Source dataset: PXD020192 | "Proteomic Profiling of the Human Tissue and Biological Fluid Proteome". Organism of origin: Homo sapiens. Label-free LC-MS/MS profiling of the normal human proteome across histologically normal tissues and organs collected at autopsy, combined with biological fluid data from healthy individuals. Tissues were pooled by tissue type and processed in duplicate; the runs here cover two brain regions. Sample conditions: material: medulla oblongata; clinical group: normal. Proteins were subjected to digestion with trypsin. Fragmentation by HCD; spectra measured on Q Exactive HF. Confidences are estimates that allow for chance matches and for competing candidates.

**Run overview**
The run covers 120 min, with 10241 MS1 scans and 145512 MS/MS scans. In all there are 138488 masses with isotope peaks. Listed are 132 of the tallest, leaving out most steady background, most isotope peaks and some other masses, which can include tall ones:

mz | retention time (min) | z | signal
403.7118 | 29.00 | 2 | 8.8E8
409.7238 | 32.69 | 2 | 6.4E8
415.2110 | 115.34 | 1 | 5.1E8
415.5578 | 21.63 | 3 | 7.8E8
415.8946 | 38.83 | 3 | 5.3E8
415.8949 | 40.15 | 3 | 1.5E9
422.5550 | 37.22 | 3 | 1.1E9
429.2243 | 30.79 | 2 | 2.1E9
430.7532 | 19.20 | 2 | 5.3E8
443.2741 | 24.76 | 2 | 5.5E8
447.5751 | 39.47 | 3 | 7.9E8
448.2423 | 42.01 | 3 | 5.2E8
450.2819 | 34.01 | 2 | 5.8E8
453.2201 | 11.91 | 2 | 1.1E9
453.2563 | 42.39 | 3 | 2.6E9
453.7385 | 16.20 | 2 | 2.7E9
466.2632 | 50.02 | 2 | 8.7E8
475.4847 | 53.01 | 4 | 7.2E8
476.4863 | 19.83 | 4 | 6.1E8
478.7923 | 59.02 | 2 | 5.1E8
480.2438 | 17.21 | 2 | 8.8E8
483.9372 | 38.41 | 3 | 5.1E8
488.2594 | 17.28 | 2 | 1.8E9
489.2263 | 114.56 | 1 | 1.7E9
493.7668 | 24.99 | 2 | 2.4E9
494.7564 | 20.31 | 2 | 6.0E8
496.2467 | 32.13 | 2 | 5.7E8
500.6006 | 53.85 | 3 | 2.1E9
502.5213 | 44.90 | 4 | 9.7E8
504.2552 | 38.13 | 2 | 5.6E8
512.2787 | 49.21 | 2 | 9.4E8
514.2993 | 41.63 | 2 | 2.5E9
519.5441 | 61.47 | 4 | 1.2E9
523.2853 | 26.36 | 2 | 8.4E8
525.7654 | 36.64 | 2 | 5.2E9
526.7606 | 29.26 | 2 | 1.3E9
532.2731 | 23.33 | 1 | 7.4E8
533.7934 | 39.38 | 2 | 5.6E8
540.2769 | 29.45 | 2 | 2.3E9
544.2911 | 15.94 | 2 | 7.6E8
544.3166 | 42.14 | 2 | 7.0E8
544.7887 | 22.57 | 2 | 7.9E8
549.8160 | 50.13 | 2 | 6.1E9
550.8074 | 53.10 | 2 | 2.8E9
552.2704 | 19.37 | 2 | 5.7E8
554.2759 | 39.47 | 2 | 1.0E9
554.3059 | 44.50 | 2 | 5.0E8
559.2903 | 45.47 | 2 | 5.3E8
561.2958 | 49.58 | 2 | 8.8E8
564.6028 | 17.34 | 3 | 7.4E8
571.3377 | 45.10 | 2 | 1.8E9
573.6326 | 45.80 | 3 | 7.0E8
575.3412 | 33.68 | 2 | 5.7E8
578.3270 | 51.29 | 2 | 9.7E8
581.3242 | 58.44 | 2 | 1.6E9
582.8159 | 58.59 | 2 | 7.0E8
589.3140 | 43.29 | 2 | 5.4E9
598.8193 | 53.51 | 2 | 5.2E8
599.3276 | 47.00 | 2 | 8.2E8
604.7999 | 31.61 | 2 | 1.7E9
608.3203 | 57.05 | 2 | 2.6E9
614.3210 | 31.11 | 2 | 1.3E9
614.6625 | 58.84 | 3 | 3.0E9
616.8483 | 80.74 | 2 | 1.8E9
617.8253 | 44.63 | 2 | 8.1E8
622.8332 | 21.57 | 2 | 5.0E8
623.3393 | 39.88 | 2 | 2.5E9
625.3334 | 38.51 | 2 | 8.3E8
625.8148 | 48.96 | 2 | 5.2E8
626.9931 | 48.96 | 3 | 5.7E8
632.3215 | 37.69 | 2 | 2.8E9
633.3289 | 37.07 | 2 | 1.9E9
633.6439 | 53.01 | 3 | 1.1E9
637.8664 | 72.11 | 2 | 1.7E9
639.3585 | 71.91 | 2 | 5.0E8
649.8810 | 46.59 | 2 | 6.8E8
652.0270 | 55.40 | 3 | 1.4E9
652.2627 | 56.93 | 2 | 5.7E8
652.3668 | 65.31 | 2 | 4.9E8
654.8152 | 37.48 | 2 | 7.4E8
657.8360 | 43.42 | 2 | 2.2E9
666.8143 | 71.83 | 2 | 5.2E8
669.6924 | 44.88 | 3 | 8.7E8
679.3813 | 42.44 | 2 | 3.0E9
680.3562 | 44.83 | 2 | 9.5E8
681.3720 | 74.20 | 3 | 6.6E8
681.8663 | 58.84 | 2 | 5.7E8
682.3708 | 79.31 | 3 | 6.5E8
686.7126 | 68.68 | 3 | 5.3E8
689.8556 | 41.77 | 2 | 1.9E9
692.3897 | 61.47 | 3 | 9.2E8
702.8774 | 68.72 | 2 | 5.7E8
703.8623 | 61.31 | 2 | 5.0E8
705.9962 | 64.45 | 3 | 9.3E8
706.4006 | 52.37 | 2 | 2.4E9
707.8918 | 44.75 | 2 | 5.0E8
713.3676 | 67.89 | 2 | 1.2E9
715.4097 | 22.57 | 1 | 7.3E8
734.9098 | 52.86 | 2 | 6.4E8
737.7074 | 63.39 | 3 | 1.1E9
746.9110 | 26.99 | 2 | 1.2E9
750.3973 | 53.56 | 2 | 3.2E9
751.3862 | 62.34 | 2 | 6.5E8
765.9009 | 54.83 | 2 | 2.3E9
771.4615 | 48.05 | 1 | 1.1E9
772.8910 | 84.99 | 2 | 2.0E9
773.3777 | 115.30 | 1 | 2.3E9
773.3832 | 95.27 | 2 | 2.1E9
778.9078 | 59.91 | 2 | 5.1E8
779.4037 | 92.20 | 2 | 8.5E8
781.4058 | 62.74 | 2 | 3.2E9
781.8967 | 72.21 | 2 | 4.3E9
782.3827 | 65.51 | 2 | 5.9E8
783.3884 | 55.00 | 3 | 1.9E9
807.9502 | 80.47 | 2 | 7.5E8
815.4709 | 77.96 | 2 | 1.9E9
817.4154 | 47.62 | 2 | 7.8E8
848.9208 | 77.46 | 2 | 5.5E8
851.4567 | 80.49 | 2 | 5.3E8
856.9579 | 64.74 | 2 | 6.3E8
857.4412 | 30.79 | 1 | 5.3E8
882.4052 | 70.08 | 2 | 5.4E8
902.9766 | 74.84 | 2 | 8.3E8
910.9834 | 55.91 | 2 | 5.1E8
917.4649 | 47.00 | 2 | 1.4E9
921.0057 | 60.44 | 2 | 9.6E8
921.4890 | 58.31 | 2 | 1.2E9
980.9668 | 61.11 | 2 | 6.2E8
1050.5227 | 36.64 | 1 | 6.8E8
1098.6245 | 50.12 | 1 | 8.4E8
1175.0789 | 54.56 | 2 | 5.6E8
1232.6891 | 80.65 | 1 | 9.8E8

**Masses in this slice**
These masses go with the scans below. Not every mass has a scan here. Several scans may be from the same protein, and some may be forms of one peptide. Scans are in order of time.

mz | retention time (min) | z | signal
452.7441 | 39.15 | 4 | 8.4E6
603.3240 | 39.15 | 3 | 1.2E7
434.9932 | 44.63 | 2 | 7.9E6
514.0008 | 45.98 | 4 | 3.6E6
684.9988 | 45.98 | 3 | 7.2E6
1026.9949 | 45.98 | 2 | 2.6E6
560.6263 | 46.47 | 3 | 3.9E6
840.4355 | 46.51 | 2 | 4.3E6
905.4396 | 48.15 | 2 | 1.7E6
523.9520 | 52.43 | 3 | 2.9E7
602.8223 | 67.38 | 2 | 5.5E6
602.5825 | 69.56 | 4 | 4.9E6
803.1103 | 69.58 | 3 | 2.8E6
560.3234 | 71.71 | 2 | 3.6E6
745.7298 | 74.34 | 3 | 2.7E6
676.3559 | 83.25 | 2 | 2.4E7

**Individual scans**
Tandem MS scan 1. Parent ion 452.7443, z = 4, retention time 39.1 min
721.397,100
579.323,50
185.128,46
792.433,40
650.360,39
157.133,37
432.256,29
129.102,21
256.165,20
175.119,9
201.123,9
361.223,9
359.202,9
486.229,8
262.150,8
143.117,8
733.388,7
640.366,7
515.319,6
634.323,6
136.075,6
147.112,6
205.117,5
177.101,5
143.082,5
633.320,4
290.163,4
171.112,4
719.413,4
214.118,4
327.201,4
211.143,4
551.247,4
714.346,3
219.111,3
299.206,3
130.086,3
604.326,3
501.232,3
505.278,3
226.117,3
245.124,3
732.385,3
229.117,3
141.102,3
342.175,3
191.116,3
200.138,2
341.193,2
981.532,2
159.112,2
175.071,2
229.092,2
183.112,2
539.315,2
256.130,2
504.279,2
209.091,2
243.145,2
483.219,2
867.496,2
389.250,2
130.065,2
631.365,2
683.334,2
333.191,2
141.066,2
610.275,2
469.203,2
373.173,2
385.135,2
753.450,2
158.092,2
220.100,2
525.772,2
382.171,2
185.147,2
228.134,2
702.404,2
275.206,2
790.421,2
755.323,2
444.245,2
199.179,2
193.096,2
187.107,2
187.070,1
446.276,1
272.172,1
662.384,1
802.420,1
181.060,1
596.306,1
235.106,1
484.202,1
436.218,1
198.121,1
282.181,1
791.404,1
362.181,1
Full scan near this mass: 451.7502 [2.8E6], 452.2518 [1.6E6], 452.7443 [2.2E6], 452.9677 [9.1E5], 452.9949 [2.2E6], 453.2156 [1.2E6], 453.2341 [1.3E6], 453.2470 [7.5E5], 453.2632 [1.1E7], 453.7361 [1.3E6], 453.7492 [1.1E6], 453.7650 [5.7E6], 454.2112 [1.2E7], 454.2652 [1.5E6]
Explained peaks:
| m/z | ion |
|---|---|
| 147.112 | y1 +K |
| 275.206 | y2 +K |
| 539.315 | y4 +TY |
| 640.366 | y5 +T |
| 753.450 | y6 +I |
| 867.496 | y7 +N |
| 981.532 | y8 +N |
| 243.145 | b2 +NK |
| 486.229 | b4 +QD |
| 714.346 | b6 +LD |
| 129.102 | y1-H2O |
| 130.086 | y1-NH3 |
| 226.117 | b2-NH3 |
| 177.101 | b3-H2O(2+) |
| 469.203 | b4-NH3 |
| 235.106 | b4-NH3(2+) |
| 136.075 | immonium Y |
Rank 1: NKQDLDINNITTYKK [fairly confident]
Protein: Calbindin (CALB1, P05937)

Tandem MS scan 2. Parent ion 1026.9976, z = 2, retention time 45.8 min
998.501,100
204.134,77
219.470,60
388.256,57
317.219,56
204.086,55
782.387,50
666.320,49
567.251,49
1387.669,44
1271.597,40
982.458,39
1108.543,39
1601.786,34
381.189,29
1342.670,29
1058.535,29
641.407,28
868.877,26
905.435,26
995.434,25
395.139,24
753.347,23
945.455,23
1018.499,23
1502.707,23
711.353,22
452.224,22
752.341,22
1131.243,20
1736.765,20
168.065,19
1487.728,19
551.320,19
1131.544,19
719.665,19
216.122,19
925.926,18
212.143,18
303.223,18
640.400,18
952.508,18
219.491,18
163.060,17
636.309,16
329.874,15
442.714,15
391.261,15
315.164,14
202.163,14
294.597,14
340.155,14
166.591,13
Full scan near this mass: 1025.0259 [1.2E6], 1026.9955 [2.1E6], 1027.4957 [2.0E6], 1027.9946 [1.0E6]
Explained peaks:
| m/z | ion |
|---|---|
| 204.134 | y2 +GK |
| 317.219 | y3 +I |
| 388.256 | y4 +A |
| 551.320 | y5 +Y |
| 711.353 | y6 +C[Carbamidomethyl] |
| 782.387 | y7 +A |
| 945.455 | y8 +Y |
| 1058.535 | y9 +L |
| 1387.669 | y12 +SNQ |
| 1601.786 | y14 +DV |
| 905.435 | y16(2+) +HA |
| 381.189 | b3 +KDH |
| 452.224 | b4 +A |
| 567.251 | b5 +D |
| 666.320 | b6 +V |
| 753.347 | b7 +S |
| 1108.543 | b10 +NQL |
| 1271.597 | b11 +Y |
| 636.309 | b11(2+) |
| 1736.765 | b15 |
| 868.877 | b15(2+) |
| 1018.499 | precursor-NH3(2+) |
| 395.139 | internal YAC[Carbamidomethyl] |
Rank 1: KDHADVSNQLYAC[Carbamidomethyl]YAIGK [confident]
Protein: V-type proton ATPase subunit B, brain isoform (ATP6V1B2, P21281)

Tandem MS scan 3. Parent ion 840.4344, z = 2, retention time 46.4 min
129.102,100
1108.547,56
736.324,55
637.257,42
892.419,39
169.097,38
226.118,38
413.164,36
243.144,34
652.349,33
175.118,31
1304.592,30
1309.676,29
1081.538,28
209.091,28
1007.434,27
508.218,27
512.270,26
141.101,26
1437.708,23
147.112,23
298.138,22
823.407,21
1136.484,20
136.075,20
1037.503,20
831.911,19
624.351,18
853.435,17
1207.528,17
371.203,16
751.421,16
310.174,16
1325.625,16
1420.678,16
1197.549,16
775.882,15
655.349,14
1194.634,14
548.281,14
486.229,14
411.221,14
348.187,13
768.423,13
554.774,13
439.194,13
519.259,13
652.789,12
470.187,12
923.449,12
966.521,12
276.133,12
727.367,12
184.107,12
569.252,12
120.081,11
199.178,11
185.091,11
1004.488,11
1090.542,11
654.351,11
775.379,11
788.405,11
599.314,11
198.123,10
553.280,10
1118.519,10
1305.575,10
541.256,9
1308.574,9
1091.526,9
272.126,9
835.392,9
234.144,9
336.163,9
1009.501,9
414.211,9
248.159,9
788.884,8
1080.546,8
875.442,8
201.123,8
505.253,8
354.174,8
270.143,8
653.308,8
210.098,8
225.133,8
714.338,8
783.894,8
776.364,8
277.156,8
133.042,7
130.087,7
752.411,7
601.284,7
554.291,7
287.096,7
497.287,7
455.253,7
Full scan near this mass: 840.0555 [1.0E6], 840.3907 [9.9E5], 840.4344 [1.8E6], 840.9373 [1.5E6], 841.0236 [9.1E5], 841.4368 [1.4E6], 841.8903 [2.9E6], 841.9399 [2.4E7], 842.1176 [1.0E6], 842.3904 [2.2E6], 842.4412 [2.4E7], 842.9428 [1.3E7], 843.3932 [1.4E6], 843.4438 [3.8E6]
Compared with scan 1, the neutral mass is about 128.09 Da lighter. The peaks in common include scan 1's b2, b4, b6 and y1. Shifted by that mass: scan 1's y4 to 411.221 (y3 here), y5 to 512.270 (y4 here), y8 to 853.435 (y7 here).
Explained peaks:
| m/z | ion |
|---|---|
| 147.112 | y1 +K |
| 310.174 | y2 +Y |
| 411.221 | y3 +T |
| 512.270 | y4 +T |
| 853.435 | y7 +NNI |
| 966.521 | y8 +I |
| 1081.538 | y9 +D |
| 1194.634 | y10 +L |
| 1309.676 | y11 +D |
| 1437.708 | y12 +Q |
| 243.144 | b2 +NK |
| 371.203 | b3 +Q |
| 486.229 | b4 +D |
| 599.314 | b5 +L |
| 714.338 | b6 +D |
| 414.211 | b7(2+) +I |
| 129.102 | y1-H2O |
| 130.087 | y1-NH3 |
| 1420.678 | y12-NH3 |
| 225.133 | b2-H2O |
| 226.118 | b2-NH3 |
| 354.174 | b3-NH3 |
| 923.449 | b8-H2O |
| 1037.503 | b9-H2O |
| 519.259 | b9-H2O(2+) |
| 831.911 | precursor-NH3(2+) |
| 136.075 | immonium Y |
Rank 1: NKQDLDINNITTYK [confident]
Protein: Calbindin (CALB1, P05937)

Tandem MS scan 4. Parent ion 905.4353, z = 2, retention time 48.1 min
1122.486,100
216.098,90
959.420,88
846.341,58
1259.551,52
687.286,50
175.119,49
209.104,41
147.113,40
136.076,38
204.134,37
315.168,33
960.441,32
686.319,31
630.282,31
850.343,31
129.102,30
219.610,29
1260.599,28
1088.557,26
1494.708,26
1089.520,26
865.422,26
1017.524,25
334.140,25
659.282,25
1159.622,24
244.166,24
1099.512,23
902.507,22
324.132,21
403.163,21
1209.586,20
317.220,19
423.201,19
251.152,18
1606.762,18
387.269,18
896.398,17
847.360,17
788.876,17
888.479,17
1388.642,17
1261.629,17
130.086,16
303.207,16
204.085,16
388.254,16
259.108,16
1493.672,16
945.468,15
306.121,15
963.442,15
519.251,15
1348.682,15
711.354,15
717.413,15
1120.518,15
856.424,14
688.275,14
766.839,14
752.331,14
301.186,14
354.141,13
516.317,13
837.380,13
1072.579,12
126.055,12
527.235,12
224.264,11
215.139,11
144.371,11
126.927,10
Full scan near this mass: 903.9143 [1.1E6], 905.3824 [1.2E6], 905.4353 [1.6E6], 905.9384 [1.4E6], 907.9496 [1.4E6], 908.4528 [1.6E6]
Compared with scan 2, this peptide measures about 243.12 Da lighter. The peaks in common include that scan's y2, y3, y4, y6 and y8. Moved by the same mass: scan 2's b4 to 209.104 (b2 here), b5 to 324.132 (b3 here), b6 to 423.201 (b4 here), b10 to 865.422 (b8 here), b15 to 1493.672 (b13 here).
Explained peaks:
| m/z | ion |
|---|---|
| 147.113 | y1 +K |
| 204.134 | y2 +G |
| 317.220 | y3 +I |
| 388.254 | y4 +A |
| 711.354 | y6 +C[Carbamidomethyl]Y |
| 945.468 | y8 +YA |
| 209.104 | b2 +HA |
| 324.132 | b3 +D |
| 423.201 | b4 +V |
| 752.331 | b7 +SNQ |
| 865.422 | b8 +L |
| 1099.512 | b10 +YA |
| 1259.551 | b11 +C[Carbamidomethyl] |
| 630.282 | b11(2+) |
| 1493.672 | b13 +YA |
| 1606.762 | b14 +I |
| 129.102 | y1-H2O |
| 130.086 | y1-NH3 |
| 306.121 | b3-H2O |
| 136.076 | immonium Y |
Rank 1: HADVSNQLYAC[Carbamidomethyl]YAIGK [confident]
Protein: V-type proton ATPase subunit B, brain isoform (ATP6V1B2, P21281)

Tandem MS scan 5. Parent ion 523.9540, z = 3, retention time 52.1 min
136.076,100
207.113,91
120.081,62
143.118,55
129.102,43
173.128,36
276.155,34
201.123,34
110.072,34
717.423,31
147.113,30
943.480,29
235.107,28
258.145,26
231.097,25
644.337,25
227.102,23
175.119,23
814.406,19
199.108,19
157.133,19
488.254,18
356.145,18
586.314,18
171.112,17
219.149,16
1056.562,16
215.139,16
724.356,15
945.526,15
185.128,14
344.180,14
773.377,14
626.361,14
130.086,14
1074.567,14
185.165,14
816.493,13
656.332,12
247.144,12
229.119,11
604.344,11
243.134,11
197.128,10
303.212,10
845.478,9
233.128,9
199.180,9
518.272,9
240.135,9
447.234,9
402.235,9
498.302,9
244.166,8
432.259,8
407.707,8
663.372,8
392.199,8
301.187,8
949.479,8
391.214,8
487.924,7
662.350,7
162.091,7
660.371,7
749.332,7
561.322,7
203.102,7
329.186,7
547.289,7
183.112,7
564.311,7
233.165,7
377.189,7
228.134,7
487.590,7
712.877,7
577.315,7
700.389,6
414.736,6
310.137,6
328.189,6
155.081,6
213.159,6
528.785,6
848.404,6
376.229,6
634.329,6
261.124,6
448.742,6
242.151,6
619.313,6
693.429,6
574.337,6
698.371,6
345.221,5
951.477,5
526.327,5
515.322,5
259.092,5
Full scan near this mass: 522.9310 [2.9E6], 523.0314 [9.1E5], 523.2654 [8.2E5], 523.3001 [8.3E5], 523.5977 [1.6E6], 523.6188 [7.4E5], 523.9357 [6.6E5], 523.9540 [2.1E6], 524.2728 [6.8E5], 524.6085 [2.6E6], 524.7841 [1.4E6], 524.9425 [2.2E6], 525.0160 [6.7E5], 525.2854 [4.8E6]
Explained peaks:
| m/z | ion |
|---|---|
| 147.113 | y1 +K |
| 276.155 | y2 +E |
| 432.259 | y3 +R |
| 547.289 | y4 +D |
| 644.337 | y5 +P |
| 773.377 | y6 +E |
| 943.480 | y8 +GI |
| 1056.562 | y9 +L |
| 528.785 | y9(2+) |
| 700.389 | y12(2+) +TEI |
| 171.112 | b2 +AV |
| 129.102 | y1-H2O |
| 130.086 | y1-NH3 |
| 258.145 | y2-H2O |
| 143.118 | a2 |
| 244.166 | a3 |
| 518.272 | precursor-NH3(3+) |
| 344.180 | internal TEI |
Rank 1: AVTEILGIEPDREK [confident]
Protein: Translin (TSN, Q15631)

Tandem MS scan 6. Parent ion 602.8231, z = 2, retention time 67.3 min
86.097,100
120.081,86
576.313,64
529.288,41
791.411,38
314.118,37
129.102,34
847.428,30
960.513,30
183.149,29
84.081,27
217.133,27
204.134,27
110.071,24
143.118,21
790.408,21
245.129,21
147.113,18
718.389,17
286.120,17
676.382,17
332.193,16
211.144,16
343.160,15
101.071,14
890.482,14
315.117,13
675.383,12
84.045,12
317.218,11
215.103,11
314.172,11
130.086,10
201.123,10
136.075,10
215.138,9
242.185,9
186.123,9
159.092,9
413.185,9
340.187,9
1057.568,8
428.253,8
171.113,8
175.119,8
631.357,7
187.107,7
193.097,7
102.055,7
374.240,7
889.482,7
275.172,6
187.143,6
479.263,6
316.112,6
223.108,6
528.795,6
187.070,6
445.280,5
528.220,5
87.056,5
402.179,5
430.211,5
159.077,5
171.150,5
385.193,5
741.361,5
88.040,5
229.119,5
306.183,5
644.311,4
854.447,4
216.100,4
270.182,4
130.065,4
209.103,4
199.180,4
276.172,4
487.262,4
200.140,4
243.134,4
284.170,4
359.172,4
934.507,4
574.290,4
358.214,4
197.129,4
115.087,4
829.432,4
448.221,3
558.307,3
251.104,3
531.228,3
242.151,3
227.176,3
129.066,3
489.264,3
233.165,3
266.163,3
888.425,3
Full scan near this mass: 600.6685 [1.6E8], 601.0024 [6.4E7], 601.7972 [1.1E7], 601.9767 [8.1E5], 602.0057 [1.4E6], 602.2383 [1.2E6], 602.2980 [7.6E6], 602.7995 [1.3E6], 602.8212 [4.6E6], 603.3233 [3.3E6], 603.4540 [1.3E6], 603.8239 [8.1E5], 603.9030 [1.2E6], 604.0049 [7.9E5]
Explained peaks:
| m/z | ion |
|---|---|
| 147.113 | y1 +K |
| 204.134 | y2 +G |
| 317.218 | y3 +I |
| 445.280 | y4 +Q |
| 631.357 | y5 +W |
| 718.389 | y6 +S |
| 847.428 | y7 +E |
| 960.513 | y8 +L |
| 1057.568 | y9 +P |
| 529.288 | y9(2+) |
| 245.129 | b2 +FP |
| 358.214 | b3 +L |
| 574.290 | b5 +ES |
| 888.425 | b7 +WQ |
| 129.102 | y1-H2O |
| 130.086 | y1-NH3 |
| 186.123 | y2-H2O |
| 187.107 | y2-NH3 |
| 428.253 | y4-NH3 |
| 217.133 | a2 |
| 340.187 | internal PLE |
| 402.179 | internal SWQ |
| 741.361 | internal PLESWQ |
| 84.045 | immonium E-H2O |
| 84.081 | immonium K-NH3 |
| 86.097 | immonium L/I |
| 101.071 | immonium Q |
| 102.055 | immonium E |
| 120.081 | immonium F |
| 159.092 | immonium W |
Rank 1: FPLESWQIGK [confident]
Protein: D-dopachrome decarboxylase (DDT, P30046)

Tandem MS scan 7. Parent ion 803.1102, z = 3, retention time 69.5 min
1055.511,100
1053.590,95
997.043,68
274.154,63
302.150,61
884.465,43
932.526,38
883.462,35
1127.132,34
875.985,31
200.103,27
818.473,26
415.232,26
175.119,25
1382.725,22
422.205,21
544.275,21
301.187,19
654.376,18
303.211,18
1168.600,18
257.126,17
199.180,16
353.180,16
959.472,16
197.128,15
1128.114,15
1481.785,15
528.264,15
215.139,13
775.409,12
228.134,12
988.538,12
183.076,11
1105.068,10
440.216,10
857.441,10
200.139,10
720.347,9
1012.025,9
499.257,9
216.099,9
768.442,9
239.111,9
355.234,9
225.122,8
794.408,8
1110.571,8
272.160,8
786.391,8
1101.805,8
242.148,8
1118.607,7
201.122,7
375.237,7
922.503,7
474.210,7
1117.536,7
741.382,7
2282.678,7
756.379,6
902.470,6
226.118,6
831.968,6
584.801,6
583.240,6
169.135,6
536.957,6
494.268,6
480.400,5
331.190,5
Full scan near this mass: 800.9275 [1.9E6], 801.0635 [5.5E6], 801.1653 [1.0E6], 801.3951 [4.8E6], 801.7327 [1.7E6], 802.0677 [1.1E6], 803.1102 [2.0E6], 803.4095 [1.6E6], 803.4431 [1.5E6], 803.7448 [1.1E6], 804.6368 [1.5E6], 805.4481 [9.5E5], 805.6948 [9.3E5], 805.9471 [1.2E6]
Explained peaks:
| m/z | ion |
|---|---|
| 175.119 | y1 +R |
| 303.211 | y2 +K |
| 654.376 | y12(2+) |
| 818.473 | y15(2+) +TNL |
| 875.985 | y16(2+) +D |
| 932.526 | y17(2+) +L |
| 997.043 | y18(2+) +E |
| 1053.590 | y19(2+) +L |
| 1127.132 | y20(2+) +F |
| 302.150 | b2 +[Carbamidomethyl]-PF |
| 415.232 | b3 +L |
| 544.275 | b4 +E |
| 988.538 | b18(2+) |
| 1118.607 | y20-NH3(2+) |
| 274.154 | a2 |
| 169.135 | internal VP-CO |
| 197.128 | internal VP |
| 200.139 | internal NL-CO |
| 216.099 | internal TN |
| 226.118 | internal PAG |
| 228.134 | internal NL |
| 242.148 | internal AGL |
Rank 1: [Carbamidomethyl]-PFLELDTNLPANRVPAGLEKR [leaning]
Protein: D-dopachrome decarboxylase (DDT, P30046) (or a close relative), if the peptide is right

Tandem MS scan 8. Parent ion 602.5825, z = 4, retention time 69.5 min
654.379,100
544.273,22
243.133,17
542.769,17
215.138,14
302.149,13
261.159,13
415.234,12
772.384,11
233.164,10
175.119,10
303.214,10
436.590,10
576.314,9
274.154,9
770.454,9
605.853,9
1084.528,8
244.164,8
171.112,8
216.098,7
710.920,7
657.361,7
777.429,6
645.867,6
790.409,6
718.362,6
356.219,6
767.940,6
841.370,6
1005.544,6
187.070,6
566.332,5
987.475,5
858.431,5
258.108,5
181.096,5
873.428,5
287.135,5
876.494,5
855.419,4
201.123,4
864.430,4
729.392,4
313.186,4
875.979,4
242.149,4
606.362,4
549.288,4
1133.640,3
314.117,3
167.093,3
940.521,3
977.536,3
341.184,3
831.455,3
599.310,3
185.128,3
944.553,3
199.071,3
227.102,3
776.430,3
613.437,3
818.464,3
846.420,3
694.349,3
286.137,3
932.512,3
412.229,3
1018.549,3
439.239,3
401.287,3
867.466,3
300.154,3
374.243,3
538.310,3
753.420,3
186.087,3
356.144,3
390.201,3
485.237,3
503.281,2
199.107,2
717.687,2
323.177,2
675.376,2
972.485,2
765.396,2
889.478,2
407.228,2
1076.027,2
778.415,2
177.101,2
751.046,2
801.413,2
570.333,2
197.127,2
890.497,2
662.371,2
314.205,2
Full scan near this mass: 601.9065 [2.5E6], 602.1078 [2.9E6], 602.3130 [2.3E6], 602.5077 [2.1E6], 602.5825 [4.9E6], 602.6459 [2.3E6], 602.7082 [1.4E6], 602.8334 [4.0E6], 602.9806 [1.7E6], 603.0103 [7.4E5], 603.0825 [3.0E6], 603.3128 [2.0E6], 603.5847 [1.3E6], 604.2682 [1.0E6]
Explained peaks:
| m/z | ion |
|---|---|
| 175.119 | y1 +R |
| 303.214 | y2 +K |
| 770.454 | y7 |
| 570.333 | y10(2+) +NRV |
| 605.853 | y11(2+) +A |
| 654.379 | y12(2+) +P |
| 436.590 | y12(3+) |
| 710.920 | y13(2+) +L |
| 767.940 | y14(2+) +N |
| 818.464 | y15(2+) +T |
| 875.979 | y16(2+) +D |
| 932.512 | y17(2+) +L |
| 302.149 | b2 +[Carbamidomethyl]-PF |
| 415.234 | b3 +L |
| 544.273 | b4 +E |
| 657.361 | b5 +L |
| 772.384 | b6 +D |
| 873.428 | b7 +T |
| 987.475 | b8 +N |
| 753.420 | y7-NH3 |
| 645.867 | y12-NH3(2+) |
| 867.466 | y16-NH3(2+) |
| 855.419 | b7-H2O |
| 274.154 | a2 |
| 171.112 | internal GL |
| 186.087 | internal AN |
| 197.127 | internal VP |
| 215.138 | internal LE-CO |
| 216.098 | internal TN |
| 233.164 | internal FL-CO |
| 242.149 | internal AGL |
| 243.133 | internal LE |
| 261.159 | internal FL |
| 300.154 | internal GLE |
| 356.219 | internal LEL |
| 390.201 | internal FLE |
| 439.239 | internal PANR |
| 538.310 | internal PANRV |
Rank 1: [Carbamidomethyl]-PFLELDTNLPANRVPAGLEKR [leaning]
Protein: D-dopachrome decarboxylase (DDT, P30046) (or a close relative), if the peptide is right

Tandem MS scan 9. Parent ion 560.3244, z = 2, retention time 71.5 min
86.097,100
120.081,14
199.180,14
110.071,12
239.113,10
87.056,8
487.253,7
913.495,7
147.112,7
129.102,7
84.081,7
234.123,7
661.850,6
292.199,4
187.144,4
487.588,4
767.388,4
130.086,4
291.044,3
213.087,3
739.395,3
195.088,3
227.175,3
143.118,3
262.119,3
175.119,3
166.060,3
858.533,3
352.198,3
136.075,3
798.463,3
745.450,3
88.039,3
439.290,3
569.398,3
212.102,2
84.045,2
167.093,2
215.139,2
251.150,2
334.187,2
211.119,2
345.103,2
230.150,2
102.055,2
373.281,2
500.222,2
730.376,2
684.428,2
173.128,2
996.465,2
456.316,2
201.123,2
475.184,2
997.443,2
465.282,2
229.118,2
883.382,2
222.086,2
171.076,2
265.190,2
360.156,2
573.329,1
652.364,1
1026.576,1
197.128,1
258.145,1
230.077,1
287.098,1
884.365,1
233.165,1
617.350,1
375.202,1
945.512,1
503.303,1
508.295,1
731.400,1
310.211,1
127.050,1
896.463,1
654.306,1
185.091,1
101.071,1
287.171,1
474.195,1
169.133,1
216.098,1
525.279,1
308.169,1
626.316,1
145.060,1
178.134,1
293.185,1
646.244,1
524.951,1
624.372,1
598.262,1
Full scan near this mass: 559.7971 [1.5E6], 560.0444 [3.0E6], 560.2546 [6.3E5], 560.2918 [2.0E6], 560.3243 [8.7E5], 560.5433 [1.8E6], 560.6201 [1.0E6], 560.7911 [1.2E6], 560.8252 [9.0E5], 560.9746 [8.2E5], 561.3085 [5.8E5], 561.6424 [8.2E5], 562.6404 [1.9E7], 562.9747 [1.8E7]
Explained peaks:
| m/z | ion |
|---|---|
| 147.112 | y1 +K |
| 617.350 | y5 |
| 745.450 | y6 +K |
| 858.533 | y7 +L |
| 262.119 | b2 +NF |
| 375.202 | b3 +L |
| 503.303 | b4 +K |
| 731.400 | b6 +DL |
| 129.102 | y1-H2O |
| 130.086 | y1-NH3 |
| 258.145 | y2-H2O |
| 87.056 | a1 |
| 234.123 | a2 |
| 199.180 | internal LL-CO |
| 201.123 | internal DL-CO |
| 227.175 | internal LL |
| 229.118 | internal DL |
| 84.045 | immonium E-H2O |
| 84.081 | immonium K-NH3 |
| 86.097 | immonium L/I |
| 88.039 | immonium D |
| 102.055 | immonium E |
| 120.081 | immonium F |
Rank 1: NFLKDLLEK [confident]
Protein: Calbindin (CALB1, P05937)

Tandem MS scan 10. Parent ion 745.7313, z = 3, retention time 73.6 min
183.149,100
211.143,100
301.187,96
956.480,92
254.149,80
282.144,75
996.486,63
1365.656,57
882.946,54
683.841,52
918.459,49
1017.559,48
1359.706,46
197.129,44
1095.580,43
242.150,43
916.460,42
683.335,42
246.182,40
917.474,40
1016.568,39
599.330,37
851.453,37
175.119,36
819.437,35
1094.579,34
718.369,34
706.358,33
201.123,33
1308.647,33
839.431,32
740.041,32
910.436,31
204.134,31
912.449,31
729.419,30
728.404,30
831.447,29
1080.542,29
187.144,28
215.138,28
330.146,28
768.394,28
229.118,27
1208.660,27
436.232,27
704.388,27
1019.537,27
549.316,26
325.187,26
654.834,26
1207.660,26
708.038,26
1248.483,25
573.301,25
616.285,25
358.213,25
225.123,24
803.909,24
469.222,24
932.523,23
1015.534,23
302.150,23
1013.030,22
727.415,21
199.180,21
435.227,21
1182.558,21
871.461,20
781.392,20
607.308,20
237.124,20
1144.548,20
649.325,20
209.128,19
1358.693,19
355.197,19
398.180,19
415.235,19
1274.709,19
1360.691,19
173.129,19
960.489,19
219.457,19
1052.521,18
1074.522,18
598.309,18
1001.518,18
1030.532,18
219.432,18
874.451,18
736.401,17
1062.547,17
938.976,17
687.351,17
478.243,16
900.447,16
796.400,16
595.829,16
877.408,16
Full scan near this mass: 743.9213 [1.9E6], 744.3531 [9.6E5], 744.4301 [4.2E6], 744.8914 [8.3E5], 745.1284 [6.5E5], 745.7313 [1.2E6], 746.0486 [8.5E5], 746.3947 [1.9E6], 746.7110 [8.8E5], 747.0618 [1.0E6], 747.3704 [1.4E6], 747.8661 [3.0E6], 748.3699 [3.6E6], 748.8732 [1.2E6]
Explained peaks:
| m/z | ion |
|---|---|
| 175.119 | y1 +R |
| 718.369 | y6 |
| 831.447 | y7 +I |
| 960.489 | y8 +E |
| 1074.522 | y9 +N |
| 1365.656 | y11 +PH[Carbamidomethyl] |
| 683.335 | y11(2+) |
| 768.394 | y13(2+) +GL |
| 803.909 | y14(2+) +A |
| 839.431 | y15(2+) +A |
| 882.946 | y16(2+) +S |
| 956.480 | y17(2+) +F |
| 1013.030 | y18(2+) +I |
| 708.038 | y19(3+) +P |
| 211.143 | b2 +IP |
| 1052.521 | y19-H2O(2+) |
| 183.149 | a2 |
| 740.041 | precursor-NH3(3+) |
| 242.150 | internal AGL |
| 358.213 | internal PIF |
| 683.841 | y11(2+) iso1 |
Rank 1: IPIFSAAGLPH[Carbamidomethyl]NEIAAQIC[Carbamidomethyl]R [leaning]
Protein: V-type proton ATPase subunit B, brain isoform (ATP6V1B2, P21281) (or a close relative), if the peptide is right

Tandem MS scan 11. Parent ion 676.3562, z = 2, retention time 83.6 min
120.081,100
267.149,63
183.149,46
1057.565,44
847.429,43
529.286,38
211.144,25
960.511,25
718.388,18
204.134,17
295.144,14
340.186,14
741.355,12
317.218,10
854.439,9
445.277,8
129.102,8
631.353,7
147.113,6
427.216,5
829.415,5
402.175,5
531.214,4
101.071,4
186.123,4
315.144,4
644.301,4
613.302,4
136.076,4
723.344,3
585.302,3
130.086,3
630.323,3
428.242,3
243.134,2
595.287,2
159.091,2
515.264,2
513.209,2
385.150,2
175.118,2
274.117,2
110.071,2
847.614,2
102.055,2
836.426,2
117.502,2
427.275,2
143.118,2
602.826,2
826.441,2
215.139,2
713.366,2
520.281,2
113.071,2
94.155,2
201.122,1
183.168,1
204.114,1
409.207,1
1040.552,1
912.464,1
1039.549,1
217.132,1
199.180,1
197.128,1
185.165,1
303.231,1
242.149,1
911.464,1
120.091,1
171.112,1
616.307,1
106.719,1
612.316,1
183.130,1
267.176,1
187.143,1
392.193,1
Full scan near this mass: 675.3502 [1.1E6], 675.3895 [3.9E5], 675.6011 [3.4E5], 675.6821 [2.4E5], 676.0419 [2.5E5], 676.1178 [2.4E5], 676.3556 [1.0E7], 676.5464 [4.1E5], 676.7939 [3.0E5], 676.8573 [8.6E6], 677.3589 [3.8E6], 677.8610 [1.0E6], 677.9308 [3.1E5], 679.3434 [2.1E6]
Compared with scan 6, the neutral mass is about 147.07 Da heavier. Recurring here: that scan's y3, y4, y5, y6, y7, y8, y9 and y9(2+). Moved by the same mass: scan 6's b2 to 392.193 (b3 here).
Explained peaks:
| m/z | ion |
|---|---|
| 147.113 | y1 +K |
| 204.134 | y2 +G |
| 317.218 | y3 +I |
| 445.277 | y4 +Q |
| 631.353 | y5 +W |
| 718.388 | y6 +S |
| 847.429 | y7 +E |
| 960.511 | y8 +L |
| 1057.565 | y9 +P |
| 529.286 | y9(2+) |
| 602.826 | y10(2+) +F |
| 295.144 | b2 +FF |
| 392.193 | b3 +P |
| 129.102 | y1-H2O |
| 130.086 | y1-NH3 |
| 186.123 | y2-H2O |
| 829.415 | y7-H2O |
| 1039.549 | y9-H2O |
| 520.281 | y9-H2O(2+) |
| 616.307 | b5-H2O |
| 267.149 | a2 |
| 143.118 | internal IG-CO |
| 171.112 | internal IG |
| 183.149 | internal PL-CO |
| 211.144 | internal PL |
| 215.139 | internal LE-CO |
| 242.149 | internal QI |
| 243.134 | internal LE |
| 274.117 | internal SW |
| 315.144 | internal WQ |
| 340.186 | internal PLE |
| 402.175 | internal SWQ |
| 427.216 | internal PLES |
| 515.264 | internal SWQI |
| 741.355 | internal PLESWQ |
| 101.071 | immonium Q |
| 102.055 | immonium E |
| 120.081 | immonium F |
| 159.091 | immonium W |
| 1040.552 | y9-H2O iso1 |
Rank 1: FFPLESWQIGK [confident]
Protein: D-dopachrome decarboxylase (DDT, P30046)

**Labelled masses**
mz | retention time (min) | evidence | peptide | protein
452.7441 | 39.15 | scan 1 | NKQDLDINNITTYKK | CALB1
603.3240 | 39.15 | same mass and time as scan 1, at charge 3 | NKQDLDINNITTYKK | CALB1
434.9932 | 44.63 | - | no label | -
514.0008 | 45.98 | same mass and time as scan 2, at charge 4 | KDHADVSNQLYAC[Carbamidomethyl]YAIGK | ATP6V1B2
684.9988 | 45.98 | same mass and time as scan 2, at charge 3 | KDHADVSNQLYAC[Carbamidomethyl]YAIGK | ATP6V1B2
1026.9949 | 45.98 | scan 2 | KDHADVSNQLYAC[Carbamidomethyl]YAIGK | ATP6V1B2
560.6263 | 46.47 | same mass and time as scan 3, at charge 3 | NKQDLDINNITTYK | CALB1
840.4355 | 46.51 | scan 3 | NKQDLDINNITTYK | CALB1
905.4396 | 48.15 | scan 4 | HADVSNQLYAC[Carbamidomethyl]YAIGK | ATP6V1B2
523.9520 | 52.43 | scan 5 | AVTEILGIEPDREK | TSN
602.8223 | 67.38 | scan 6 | FPLESWQIGK | DDT
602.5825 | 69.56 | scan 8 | [Carbamidomethyl]-PFLELDTNLPANRVPAGLEKR (uncertain) | DDT (or a close relative), if the peptide is right
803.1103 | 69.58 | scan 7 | [Carbamidomethyl]-PFLELDTNLPANRVPAGLEKR (uncertain) | DDT (or a close relative), if the peptide is right
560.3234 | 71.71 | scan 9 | NFLKDLLEK | CALB1
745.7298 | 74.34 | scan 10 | IPIFSAAGLPH[Carbamidomethyl]NEIAAQIC[Carbamidomethyl]R (uncertain) | ATP6V1B2 (or a close relative), if the peptide is right
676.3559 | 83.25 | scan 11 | FFPLESWQIGK | DDT

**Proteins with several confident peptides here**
- Scans 1, 3 and 9: 3 peptides of Calbindin (CALB1, P05937). These scans cover residues 125-133 and 222-236 of its 261 residues.
- Scans 2 and 4: 2 peptides of V-type proton ATPase subunit B, brain isoform (ATP6V1B2, P21281). These scans cover residues 413-430 of its 511 residues. Scan 10 may belong here too.
- Scans 6 and 11: 2 peptides of D-dopachrome decarboxylase (DDT, P30046). These scans cover residues 100-110 of its 118 residues. Scans 7 and 8 may belong here too.